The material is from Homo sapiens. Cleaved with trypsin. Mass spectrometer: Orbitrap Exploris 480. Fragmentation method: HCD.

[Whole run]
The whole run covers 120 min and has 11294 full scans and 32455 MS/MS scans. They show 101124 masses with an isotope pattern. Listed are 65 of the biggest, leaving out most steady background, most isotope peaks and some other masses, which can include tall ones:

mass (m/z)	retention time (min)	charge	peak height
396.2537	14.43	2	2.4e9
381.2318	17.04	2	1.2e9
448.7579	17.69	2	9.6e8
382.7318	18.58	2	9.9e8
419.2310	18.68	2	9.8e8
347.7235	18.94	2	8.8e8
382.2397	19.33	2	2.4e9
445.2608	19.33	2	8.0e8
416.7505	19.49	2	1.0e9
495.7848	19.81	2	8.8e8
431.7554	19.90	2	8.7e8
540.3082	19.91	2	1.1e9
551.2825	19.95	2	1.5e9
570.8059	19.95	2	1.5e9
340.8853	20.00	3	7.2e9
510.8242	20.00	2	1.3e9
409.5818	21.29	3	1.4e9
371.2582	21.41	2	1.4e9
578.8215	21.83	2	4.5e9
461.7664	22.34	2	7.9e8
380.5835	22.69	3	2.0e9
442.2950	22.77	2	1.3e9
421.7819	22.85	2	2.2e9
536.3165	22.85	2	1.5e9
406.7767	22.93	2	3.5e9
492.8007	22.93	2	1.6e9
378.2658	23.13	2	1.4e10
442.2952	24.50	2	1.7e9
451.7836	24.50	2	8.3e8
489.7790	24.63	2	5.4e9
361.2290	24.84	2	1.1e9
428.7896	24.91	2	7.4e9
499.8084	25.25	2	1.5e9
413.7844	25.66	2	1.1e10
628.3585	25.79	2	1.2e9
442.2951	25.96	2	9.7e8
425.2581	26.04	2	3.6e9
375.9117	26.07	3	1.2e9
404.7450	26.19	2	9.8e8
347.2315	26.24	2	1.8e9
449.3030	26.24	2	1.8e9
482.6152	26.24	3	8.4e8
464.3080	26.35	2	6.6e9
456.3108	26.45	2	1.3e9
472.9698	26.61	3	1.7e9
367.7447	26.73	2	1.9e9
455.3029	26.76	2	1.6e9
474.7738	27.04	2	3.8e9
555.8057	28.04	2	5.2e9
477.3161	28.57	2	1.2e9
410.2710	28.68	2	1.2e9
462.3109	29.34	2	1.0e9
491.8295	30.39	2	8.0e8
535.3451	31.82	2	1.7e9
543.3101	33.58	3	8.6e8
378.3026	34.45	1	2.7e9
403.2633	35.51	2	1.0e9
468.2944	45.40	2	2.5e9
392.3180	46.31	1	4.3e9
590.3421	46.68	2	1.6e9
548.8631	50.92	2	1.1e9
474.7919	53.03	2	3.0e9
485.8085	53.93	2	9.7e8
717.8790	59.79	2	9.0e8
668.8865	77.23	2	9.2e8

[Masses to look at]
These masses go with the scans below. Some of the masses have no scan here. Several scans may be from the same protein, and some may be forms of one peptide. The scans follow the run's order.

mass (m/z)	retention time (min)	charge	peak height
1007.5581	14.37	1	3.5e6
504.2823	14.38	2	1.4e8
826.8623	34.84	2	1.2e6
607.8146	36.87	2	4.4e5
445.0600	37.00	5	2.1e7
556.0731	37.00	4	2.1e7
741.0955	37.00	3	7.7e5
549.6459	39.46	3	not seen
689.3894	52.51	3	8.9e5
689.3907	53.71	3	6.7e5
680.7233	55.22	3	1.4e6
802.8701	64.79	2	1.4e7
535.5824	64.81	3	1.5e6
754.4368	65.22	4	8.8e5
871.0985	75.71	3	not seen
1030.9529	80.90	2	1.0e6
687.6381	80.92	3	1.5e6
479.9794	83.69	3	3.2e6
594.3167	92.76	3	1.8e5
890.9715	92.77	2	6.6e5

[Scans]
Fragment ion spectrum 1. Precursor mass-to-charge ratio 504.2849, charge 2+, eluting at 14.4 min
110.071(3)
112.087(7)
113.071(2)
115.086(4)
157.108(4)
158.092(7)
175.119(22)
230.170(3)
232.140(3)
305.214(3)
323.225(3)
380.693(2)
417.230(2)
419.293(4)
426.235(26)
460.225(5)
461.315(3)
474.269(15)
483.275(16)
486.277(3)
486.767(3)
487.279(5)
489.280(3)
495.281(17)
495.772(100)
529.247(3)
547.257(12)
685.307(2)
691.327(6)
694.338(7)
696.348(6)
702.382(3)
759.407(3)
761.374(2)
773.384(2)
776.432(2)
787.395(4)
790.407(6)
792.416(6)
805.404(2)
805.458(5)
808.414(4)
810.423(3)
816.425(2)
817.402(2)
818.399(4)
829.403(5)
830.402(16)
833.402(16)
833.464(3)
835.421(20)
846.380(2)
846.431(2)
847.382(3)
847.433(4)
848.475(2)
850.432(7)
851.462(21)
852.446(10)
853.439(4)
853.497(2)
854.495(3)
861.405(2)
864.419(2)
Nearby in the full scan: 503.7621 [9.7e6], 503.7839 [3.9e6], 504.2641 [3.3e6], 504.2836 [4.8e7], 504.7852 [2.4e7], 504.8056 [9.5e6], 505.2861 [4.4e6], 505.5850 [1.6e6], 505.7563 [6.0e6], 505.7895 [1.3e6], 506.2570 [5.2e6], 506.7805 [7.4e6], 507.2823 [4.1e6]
Best candidate: [TMTpro]-RSGGGGGR - very likely
Fragment annotation: y1+ 175.119; y2+ 232.140; y6+ 460.225; y7+ 547.257; b1+ 461.315; b6+ 776.432; b7++ 417.230; y1-H2O+ 157.108; y1-NH3+ 158.092; y7-H2O+ 529.247; b5-NH3+ 702.382; b6-NH3+ 759.407; b7-NH3+ 816.425; parent-H2O++ 495.281; parent-NH3++ 495.772; imm R-NH3 112.087; intact tag 305.214

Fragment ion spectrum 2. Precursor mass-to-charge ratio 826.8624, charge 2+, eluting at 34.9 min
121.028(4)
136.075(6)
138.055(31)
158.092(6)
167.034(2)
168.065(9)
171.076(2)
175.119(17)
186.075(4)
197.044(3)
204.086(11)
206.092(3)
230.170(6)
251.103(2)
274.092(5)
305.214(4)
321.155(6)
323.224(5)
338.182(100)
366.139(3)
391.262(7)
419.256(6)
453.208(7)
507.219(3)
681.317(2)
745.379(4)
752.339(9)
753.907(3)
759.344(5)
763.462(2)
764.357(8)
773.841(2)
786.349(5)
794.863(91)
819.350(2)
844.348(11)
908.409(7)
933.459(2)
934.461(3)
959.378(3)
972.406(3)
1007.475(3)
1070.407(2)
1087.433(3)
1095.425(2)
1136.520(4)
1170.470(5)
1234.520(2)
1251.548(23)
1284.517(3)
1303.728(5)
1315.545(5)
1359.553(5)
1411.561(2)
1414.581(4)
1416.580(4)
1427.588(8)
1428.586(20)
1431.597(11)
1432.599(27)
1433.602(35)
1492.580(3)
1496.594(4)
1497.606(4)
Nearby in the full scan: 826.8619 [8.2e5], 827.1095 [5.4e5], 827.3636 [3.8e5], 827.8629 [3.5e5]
Best candidate: [TMTpro]-NM[Oxidation]QDM[Dioxidation]VEDYR - very likely
Fragment annotation: y1+ 175.119; y2+ 338.182; y3+ 453.208; y5+ 681.317; y6+ 844.348; y7+ 959.378; y8+ 1087.433; b1+ 419.256; b5+ 972.406; b8+ 1315.545; y1-NH3+ 158.092; y2-NH3+ 321.155; y8-NH3+ 1070.407; y9-CH4SO+ 1170.470; b4-CH4SO+ 745.379; b5-CH4SO+ 908.409; b6-CH4SO+ 1007.475; b7-CH4SO+ 1136.520; b8-CH4SO+ 1251.548; a1+ 391.262; parent-CH4SO++ 794.863; imm Y 136.075; intact tag 305.214

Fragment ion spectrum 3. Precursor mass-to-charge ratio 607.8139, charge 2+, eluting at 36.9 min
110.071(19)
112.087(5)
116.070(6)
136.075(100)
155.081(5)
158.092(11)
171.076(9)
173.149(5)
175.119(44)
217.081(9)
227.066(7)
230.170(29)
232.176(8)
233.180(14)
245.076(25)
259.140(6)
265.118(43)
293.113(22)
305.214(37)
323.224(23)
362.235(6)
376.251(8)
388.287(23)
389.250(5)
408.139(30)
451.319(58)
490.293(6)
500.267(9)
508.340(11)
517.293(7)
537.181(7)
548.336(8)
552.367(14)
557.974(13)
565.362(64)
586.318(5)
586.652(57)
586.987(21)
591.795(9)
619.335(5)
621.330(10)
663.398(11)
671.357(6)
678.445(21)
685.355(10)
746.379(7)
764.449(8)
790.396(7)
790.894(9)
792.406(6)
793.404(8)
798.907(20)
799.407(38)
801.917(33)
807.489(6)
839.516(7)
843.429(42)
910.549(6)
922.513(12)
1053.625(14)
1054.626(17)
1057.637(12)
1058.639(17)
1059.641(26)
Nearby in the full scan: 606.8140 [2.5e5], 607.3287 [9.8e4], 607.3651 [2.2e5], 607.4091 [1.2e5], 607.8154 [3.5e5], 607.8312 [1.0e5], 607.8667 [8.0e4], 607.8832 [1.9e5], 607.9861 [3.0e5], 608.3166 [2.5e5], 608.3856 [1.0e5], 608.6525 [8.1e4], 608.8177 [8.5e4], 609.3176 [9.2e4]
Best candidate: YEDEINK[TMTpro] - near certain
Fragment annotation: y1+ 451.319; y2+ 565.362; y3+ 678.445; y4+ 807.489; y5+ 922.513; b2+ 293.113; b3+ 408.139; b4+ 537.181; y2-NH3+ 548.336; a2+ 265.118; imm Y 136.075; intact tag 305.214

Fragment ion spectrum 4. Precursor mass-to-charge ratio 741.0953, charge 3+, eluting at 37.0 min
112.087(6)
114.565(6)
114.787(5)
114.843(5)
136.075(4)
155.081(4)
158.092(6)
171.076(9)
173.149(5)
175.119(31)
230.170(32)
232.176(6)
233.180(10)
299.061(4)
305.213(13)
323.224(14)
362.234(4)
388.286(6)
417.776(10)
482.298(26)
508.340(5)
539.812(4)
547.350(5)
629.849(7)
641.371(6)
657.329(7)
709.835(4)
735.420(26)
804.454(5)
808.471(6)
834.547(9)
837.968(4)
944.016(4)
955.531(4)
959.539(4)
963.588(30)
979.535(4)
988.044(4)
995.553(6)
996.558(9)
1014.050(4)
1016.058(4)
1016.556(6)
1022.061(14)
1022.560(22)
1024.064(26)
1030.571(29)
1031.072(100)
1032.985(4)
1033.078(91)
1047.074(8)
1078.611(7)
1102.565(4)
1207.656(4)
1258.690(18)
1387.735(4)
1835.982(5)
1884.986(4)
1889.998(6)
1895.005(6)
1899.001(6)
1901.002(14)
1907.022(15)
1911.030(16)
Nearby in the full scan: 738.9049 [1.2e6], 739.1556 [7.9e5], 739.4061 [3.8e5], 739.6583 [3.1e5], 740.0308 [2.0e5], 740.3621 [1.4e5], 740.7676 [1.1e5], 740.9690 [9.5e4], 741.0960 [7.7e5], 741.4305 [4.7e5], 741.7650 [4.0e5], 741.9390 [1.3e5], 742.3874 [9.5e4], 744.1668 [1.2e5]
Best candidate: [TMTpro]-NK[TMTpro]YEDEINK[TMTpro]R - near certain
Fragment annotation: y1+ 175.119; y4+ 834.547; y4++ 417.776; y5+ 963.588; y5++ 482.298; y6+ 1078.611; y6++ 539.812; y7+ 1207.656; b5+ 1258.690; b5++ 629.849; b6+ 1387.735; y1-NH3+ 158.092; parent-NH3+++ 735.420; imm R-NH3 112.087; imm Y 136.075; intact tag 305.213

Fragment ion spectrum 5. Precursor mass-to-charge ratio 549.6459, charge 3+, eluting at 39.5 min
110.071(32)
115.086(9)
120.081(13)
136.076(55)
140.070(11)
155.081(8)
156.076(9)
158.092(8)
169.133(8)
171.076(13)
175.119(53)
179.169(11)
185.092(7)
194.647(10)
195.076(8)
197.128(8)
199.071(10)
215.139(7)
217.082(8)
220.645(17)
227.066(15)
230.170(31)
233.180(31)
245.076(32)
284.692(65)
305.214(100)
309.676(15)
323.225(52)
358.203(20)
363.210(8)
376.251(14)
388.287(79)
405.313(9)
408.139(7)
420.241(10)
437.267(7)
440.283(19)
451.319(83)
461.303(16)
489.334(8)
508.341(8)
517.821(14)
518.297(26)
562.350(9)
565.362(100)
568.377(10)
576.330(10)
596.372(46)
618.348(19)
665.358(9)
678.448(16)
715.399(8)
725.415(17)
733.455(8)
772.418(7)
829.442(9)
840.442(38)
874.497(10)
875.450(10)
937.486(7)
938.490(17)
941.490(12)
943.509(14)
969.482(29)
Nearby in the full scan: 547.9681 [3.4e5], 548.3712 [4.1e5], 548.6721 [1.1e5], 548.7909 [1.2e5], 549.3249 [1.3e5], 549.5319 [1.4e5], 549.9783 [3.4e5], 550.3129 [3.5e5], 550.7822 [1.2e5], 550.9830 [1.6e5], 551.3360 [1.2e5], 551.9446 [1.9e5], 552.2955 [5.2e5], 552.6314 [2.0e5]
Against scan 3, this peptide measures about 432.30 Da heavier. Recurring here: that scan's y1+, y2+ and y3+. Shifted by that mass: scan 3's b2+ to 725.415 (b3+ here), b3+ to 840.442 (b4+ here), b4+ to 969.482 (b5+ here).
Best candidate: K[TMTpro]YEDEINK[TMTpro] - very likely
Fragment annotation: y1+ 451.319; y2+ 565.362; y3+ 678.448; b2+ 596.372; b3+ 725.415; b3++ 363.210; b4+ 840.442; b5+ 969.482; a1+ 405.313; a2+ 568.377; a5+ 941.490; YED internal 408.139; imm Y 136.076; intact tag 305.214

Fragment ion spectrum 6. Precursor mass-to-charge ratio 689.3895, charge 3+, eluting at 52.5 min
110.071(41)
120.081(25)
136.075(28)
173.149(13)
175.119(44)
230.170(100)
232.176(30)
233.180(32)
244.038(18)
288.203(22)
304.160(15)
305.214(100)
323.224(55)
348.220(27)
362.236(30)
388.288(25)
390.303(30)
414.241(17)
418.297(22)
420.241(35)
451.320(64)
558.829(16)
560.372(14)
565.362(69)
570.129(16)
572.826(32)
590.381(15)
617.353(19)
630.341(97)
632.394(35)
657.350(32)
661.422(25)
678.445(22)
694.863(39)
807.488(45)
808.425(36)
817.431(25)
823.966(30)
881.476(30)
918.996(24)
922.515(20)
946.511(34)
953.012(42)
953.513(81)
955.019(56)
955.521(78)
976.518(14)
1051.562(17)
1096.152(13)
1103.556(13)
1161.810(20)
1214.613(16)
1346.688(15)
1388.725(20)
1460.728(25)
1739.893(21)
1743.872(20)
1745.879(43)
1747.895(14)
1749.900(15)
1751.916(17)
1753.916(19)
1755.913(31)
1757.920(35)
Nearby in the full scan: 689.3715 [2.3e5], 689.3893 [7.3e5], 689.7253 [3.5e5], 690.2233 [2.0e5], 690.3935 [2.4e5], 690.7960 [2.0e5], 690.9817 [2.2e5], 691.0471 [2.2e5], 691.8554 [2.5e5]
Relative to scan 5, the neutral mass is about 419.23 Da heavier. The peaks in common include scan 5's y1+, y2+ and y3+. Shifted by that mass, divided by the ion's charge: that scan's b3++ to 572.826 (b4++ here), b5+ to 1388.725 (b6+ here).
Best candidate: [TMTpro]-N[Deamidated]K[TMTpro]YEDEINK[TMTpro] - near certain
Fragment annotation: y1+ 451.320; y2+ 565.362; y3+ 678.445; y4+ 807.488; y5+ 922.515; y6+ 1051.562; y7+ 1214.613; y8++ 823.966; b1+ 420.241; b4++ 572.826; b5++ 630.341; b6+ 1388.725; b6++ 694.863; b8++ 808.425; y3-NH3+ 661.422; imm Y 136.075; intact tag 305.214

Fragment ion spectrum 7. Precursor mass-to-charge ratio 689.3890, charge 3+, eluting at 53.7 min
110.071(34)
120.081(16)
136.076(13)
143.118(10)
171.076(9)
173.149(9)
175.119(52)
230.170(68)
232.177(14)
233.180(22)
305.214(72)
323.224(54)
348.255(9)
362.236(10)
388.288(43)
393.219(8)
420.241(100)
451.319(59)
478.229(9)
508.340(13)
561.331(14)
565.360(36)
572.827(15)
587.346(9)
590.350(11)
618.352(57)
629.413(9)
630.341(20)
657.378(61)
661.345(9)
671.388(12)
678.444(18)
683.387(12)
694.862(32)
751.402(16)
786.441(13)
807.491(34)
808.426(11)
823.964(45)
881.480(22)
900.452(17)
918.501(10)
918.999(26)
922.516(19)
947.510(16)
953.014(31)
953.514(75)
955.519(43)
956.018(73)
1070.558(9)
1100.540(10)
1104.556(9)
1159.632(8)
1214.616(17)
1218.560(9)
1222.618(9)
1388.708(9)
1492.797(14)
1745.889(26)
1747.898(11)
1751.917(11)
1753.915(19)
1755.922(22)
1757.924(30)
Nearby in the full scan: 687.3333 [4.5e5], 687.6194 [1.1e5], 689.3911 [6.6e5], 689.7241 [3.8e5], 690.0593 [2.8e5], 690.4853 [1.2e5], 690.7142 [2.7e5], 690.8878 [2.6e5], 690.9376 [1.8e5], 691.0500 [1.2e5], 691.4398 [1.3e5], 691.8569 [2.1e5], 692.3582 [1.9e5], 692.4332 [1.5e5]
Same precursor as scan 6. Recurring here: that scan's b8++, y1+, y2+, y3+, y4+, y5+, y7+ and y8++.
Best candidate: [TMTpro]-N[Deamidated]K[TMTpro]YEDEINK[TMTpro] - near certain
Fragment annotation: y1+ 451.319; y2+ 565.360; y3+ 678.444; y4+ 807.491; y5+ 922.516; y7+ 1214.616; y8++ 823.964; b1+ 420.241; b4++ 572.827; b5++ 630.341; b6+ 1388.708; b6++ 694.862; b7++ 751.402; b8++ 808.426; parent-H2O+++ 683.387; imm Y 136.076; intact tag 305.214

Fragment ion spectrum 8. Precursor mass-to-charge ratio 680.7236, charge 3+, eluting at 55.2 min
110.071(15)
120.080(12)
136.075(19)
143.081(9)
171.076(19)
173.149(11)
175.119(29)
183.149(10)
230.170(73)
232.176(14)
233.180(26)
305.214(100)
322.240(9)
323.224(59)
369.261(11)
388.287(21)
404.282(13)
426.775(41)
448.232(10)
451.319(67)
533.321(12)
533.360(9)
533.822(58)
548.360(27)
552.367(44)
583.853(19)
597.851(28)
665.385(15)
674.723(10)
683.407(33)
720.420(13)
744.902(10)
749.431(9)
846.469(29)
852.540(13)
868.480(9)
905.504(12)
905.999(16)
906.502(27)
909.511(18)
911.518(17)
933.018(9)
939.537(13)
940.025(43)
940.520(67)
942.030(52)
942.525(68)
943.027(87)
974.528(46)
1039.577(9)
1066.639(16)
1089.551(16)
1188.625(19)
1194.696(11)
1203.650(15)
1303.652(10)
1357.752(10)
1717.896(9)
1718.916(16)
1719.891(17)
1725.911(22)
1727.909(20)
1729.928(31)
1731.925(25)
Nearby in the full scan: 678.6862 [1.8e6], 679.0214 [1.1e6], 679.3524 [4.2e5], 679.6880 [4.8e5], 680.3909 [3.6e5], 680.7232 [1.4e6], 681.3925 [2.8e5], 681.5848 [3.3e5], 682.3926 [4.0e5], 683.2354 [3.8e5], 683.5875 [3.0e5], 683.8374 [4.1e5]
Best candidate: [TMTpro]-K[TMTpro]DVDGAYMTK[TMTpro] - near certain
Fragment annotation: y1+ 451.319; y2+ 552.367; y3+ 683.407; y4+ 846.469; y6+ 974.528; y7+ 1089.551; y8+ 1188.625; y9+ 1303.652; b1++ 369.261; b2+ 852.540; b2++ 426.775; b4+ 1066.639; b4++ 533.822; b6+ 1194.696; b6++ 597.851; b7+ 1357.752; b8++ 744.902; parent-H2O+++ 674.723; imm Y 136.075; intact tag 305.214

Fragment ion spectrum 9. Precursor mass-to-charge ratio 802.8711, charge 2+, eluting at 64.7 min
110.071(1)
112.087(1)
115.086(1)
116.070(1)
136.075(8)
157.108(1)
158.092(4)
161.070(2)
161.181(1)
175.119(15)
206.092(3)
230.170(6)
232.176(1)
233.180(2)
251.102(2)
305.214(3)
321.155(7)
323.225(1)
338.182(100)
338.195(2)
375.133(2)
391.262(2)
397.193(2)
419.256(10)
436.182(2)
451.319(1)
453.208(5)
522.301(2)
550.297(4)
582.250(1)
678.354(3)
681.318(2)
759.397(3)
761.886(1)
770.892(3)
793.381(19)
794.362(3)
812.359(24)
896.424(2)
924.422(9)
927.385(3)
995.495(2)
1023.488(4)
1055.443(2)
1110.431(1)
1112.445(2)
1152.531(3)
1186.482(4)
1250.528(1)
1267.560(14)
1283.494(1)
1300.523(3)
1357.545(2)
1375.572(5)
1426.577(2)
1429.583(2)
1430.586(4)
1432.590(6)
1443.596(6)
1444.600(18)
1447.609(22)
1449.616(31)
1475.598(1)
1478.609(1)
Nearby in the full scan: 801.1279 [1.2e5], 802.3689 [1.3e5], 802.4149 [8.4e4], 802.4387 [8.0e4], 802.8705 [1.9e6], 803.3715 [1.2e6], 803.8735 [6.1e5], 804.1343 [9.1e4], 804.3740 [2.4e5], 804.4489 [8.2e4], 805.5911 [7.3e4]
Against scan 2, this peptide measures about 47.98 Da lighter. The peaks in common include scan 2's b1+, y1+, y2+, y3+ and y5+. Moved by the same mass: scan 2's b5+ to 924.422, b8+ to 1267.560.
Best candidate: [TMTpro]-NMQDMVEDYR - near certain
Fragment annotation: y1+ 175.119; y2+ 338.182; y3+ 453.208; y4+ 582.250; y5+ 681.318; y6+ 812.359; y7+ 927.385; y8+ 1055.443; y9+ 1186.482; b1+ 419.256; b2+ 550.297; b3+ 678.354; b4+ 793.381; b5+ 924.422; b6+ 1023.488; b7+ 1152.531; b8+ 1267.560; y1-H2O+ 157.108; y1-NH3+ 158.092; y2-NH3+ 321.155; y3-NH3+ 436.182; b8-NH3+ 1250.528; a1+ 391.262; a2+ 522.301; a5+ 896.424; a6+ 995.495; parent-NH3++ 794.362; MQD internal 375.133; imm R-NH3 112.087; imm Y 136.075; intact tag 305.214

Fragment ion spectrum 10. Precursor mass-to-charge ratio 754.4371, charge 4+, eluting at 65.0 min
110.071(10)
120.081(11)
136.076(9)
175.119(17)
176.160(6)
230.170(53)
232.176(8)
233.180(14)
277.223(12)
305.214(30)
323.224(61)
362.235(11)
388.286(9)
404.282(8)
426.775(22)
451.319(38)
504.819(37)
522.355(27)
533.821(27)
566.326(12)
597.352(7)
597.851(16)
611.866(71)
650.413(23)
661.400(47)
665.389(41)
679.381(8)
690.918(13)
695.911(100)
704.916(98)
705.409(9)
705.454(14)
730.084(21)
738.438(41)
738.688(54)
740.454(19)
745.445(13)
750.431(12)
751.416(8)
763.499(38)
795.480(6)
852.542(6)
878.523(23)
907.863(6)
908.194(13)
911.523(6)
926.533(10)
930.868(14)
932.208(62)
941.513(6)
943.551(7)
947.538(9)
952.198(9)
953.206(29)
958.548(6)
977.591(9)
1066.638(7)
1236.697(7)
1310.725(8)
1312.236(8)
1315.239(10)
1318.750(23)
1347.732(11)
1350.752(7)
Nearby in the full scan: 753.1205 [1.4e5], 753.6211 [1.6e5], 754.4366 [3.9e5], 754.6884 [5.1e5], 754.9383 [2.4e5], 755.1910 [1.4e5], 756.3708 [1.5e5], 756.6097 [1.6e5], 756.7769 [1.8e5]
Relative to scan 8, the neutral mass is about 974.57 Da heavier. Shared peaks include scan 8's b2+, b2++, b4+, b4++, b6++ and y1+.
Best candidate: [TMTpro]-K[TMTpro]DVDGAYM[Oxidation]TK[TMTpro]VDLQAK[TMTpro] - near certain
Fragment annotation: y1+ 451.319; y2+ 522.355; y3+ 650.413; y4+ 763.499; y5+ 878.523; y6+ 977.591; y7++ 705.454; b2+ 852.542; b2++ 426.775; b4+ 1066.638; b4++ 533.821; b6++ 597.851; b7++ 679.381; b12+++ 751.416; parent-CH4SO++++ 738.438; imm Y 136.076; intact tag 305.214; parent-CH4SO++++ M+1 738.688

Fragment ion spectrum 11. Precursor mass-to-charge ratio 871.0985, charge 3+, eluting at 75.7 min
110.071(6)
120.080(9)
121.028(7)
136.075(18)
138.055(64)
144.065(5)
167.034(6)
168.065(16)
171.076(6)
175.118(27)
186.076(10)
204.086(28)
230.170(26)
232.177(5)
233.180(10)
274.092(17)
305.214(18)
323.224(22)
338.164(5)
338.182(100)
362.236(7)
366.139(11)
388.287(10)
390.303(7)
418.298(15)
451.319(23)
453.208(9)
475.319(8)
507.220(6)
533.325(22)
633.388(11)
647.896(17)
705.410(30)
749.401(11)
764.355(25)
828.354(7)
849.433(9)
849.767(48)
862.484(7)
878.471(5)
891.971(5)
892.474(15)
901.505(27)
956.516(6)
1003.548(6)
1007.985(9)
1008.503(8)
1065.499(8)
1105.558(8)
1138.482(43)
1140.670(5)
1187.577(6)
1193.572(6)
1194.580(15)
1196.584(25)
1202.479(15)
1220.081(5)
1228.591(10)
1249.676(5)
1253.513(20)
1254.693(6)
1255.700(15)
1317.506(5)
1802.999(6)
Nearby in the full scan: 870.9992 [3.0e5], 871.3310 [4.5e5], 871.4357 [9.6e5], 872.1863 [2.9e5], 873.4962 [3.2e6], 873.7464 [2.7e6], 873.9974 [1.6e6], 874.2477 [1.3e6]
Relative to scan 2, this peptide measures about 958.56 Da heavier. Shared peaks include scan 2's y1+, y2+ and y3+.
Best candidate: [TMTpro]-LDSELK[TMTpro]N[Deamidated]MQDM[Oxidation]VEDYR - near certain
Fragment annotation: y1+ 175.118; y2+ 338.182; y3+ 453.208; y6+ 828.354; y9+ 1202.479; y10+ 1317.506; b1+ 418.298; b2+ 533.325; b4+ 749.401; b5+ 862.484; b6++ 647.896; b7++ 705.410; b10++ 892.474; y6-CH4SO+ 764.355; y9-CH4SO+ 1138.482; y10-CH4SO+ 1253.513; a1+ 390.303; parent-CH4SO+++ 849.767; imm Y 136.075; intact tag 305.214

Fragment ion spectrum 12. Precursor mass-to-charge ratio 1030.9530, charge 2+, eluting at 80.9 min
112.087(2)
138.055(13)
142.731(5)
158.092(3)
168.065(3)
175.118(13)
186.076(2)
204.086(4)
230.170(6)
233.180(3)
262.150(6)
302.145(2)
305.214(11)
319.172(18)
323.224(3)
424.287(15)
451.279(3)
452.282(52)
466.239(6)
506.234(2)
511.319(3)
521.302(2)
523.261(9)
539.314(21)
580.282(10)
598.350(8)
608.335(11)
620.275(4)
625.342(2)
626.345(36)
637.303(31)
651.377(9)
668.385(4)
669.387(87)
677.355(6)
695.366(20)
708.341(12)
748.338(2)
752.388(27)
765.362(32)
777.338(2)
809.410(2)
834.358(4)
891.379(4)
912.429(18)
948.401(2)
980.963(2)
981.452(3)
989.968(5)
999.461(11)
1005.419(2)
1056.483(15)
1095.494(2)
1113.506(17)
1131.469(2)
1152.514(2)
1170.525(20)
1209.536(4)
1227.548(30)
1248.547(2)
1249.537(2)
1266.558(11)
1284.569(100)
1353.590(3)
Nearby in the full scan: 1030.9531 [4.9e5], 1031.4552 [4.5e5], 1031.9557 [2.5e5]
Best candidate: [TMTpro]-FSSC[Trioxidation]GGGGGSFGAGGGFGSR - very likely
Fragment annotation: y1+ 175.118; y2+ 262.150; y3+ 319.172; y4+ 466.239; y5+ 523.261; y6+ 580.282; y7+ 637.303; y8+ 708.341; y9+ 765.362; y10+ 912.429; y11+ 999.461; y12+ 1056.483; y13+ 1113.506; y14+ 1170.525; y15+ 1227.548; y16+ 1284.569; b1+ 452.282; b2+ 539.314; b3+ 626.345; b4+ 777.338; b5+ 834.358; b6+ 891.379; b7+ 948.401; b8+ 1005.419; y1-NH3+ 158.092; y3-NH3+ 302.145; y5-NH3+ 506.234; y7-NH3+ 620.275; y9-NH3+ 748.338; y11-H2O+ 981.452; y13-H2O+ 1095.494; y14-H2O+ 1152.514; y15-H2O+ 1209.536; y16-H2O+ 1266.558; b2-H2O+ 521.302; b3-H2O+ 608.335; b10-H2O+ 1131.469; a1+ 424.287; a2+ 511.319; a3+ 598.350; imm R-NH3 112.087; intact tag 305.214

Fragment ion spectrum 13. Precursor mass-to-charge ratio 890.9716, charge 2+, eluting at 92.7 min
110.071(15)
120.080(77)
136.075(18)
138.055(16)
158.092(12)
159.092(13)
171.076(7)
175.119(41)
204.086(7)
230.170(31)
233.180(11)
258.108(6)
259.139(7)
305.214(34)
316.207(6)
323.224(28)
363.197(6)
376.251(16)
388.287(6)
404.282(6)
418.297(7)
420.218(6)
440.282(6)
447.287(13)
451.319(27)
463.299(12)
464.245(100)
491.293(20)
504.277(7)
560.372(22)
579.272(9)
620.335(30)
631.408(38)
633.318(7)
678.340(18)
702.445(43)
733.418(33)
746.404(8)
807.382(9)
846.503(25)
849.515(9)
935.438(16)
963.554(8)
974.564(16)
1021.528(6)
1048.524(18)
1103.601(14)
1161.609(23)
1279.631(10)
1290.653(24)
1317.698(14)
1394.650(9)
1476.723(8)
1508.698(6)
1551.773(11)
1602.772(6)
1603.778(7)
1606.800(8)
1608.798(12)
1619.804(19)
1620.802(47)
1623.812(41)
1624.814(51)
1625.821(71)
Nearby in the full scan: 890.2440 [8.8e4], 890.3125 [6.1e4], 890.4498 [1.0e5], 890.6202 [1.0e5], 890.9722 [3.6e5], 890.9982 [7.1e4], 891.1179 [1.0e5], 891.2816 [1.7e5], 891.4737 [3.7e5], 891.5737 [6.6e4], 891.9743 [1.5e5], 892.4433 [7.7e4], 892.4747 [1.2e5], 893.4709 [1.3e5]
Best candidate: [TMTpro]-WELLQQ[Deamidated]VDTSTR - near certain
Fragment annotation: y1+ 175.119; y3+ 363.197; y4+ 464.245; y5+ 579.272; y6+ 678.340; y7+ 807.382; y8+ 935.438; y9+ 1048.524; y10+ 1161.609; y11+ 1290.653; b1+ 491.293; b2+ 620.335; b3+ 733.418; b4+ 846.503; b5+ 974.564; b6+ 1103.601; b8+ 1317.698; y1-NH3+ 158.092; y2-NH3+ 259.139; a1+ 463.299; imm W 159.092; intact tag 305.214

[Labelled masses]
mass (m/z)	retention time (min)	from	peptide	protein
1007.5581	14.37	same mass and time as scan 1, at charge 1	[TMTpro]-RSGGGGGR	KRT1 (or a close relative), a contaminant
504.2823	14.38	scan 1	[TMTpro]-RSGGGGGR	KRT1 (or a close relative), a contaminant
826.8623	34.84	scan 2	[TMTpro]-NM[Oxidation]QDM[Dioxidation]VEDYR	KRT1 (or a close relative), a contaminant
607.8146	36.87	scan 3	YEDEINK[TMTpro]	KRT1 (or a close relative), a contaminant
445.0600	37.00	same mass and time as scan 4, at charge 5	[TMTpro]-NK[TMTpro]YEDEINK[TMTpro]R	KRT1 (or a close relative), a contaminant
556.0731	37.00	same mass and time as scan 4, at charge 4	[TMTpro]-NK[TMTpro]YEDEINK[TMTpro]R	KRT1 (or a close relative), a contaminant
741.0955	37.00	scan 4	[TMTpro]-NK[TMTpro]YEDEINK[TMTpro]R	KRT1 (or a close relative), a contaminant
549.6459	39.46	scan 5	K[TMTpro]YEDEINK[TMTpro]	KRT1 (or a close relative), a contaminant
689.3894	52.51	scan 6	[TMTpro]-N[Deamidated]K[TMTpro]YEDEINK[TMTpro]	KRT1 (or a close relative), a contaminant
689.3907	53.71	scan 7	[TMTpro]-N[Deamidated]K[TMTpro]YEDEINK[TMTpro]	KRT1 (or a close relative), a contaminant
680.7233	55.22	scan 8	[TMTpro]-K[TMTpro]DVDGAYMTK[TMTpro]	KRT1 (or a close relative), a contaminant
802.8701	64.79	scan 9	[TMTpro]-NMQDMVEDYR	KRT1 (or a close relative), a contaminant
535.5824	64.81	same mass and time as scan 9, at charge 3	[TMTpro]-NMQDMVEDYR	KRT1 (or a close relative), a contaminant
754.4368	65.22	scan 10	[TMTpro]-K[TMTpro]DVDGAYM[Oxidation]TK[TMTpro]VDLQAK[TMTpro]	KRT1 (or a close relative), a contaminant
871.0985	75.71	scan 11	[TMTpro]-LDSELK[TMTpro]N[Deamidated]MQDM[Oxidation]VEDYR	KRT1 (or a close relative), a contaminant
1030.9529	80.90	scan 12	[TMTpro]-FSSC[Trioxidation]GGGGGSFGAGGGFGSR	KRT1 (or a close relative), a contaminant
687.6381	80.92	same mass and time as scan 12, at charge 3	[TMTpro]-FSSC[Trioxidation]GGGGGSFGAGGGFGSR	KRT1 (or a close relative), a contaminant
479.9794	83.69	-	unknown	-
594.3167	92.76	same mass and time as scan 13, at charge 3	[TMTpro]-WELLQQ[Deamidated]VDTSTR	KRT1 (or a close relative), a contaminant
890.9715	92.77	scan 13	[TMTpro]-WELLQQ[Deamidated]VDTSTR	KRT1 (or a close relative), a contaminant

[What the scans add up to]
- Scans 1, 2, 3, 4, 5, 6, 7, 8, 9, 10, 11, 12 and 13: 11 peptides of Keratin, type II cytoskeletal 1 (KRT1, P04264), a common contaminant. These scans cover residues 38-65, 212-223, 252-277 and 289-304 of its 644 residues. 5 of the peptides could also come from a close relative.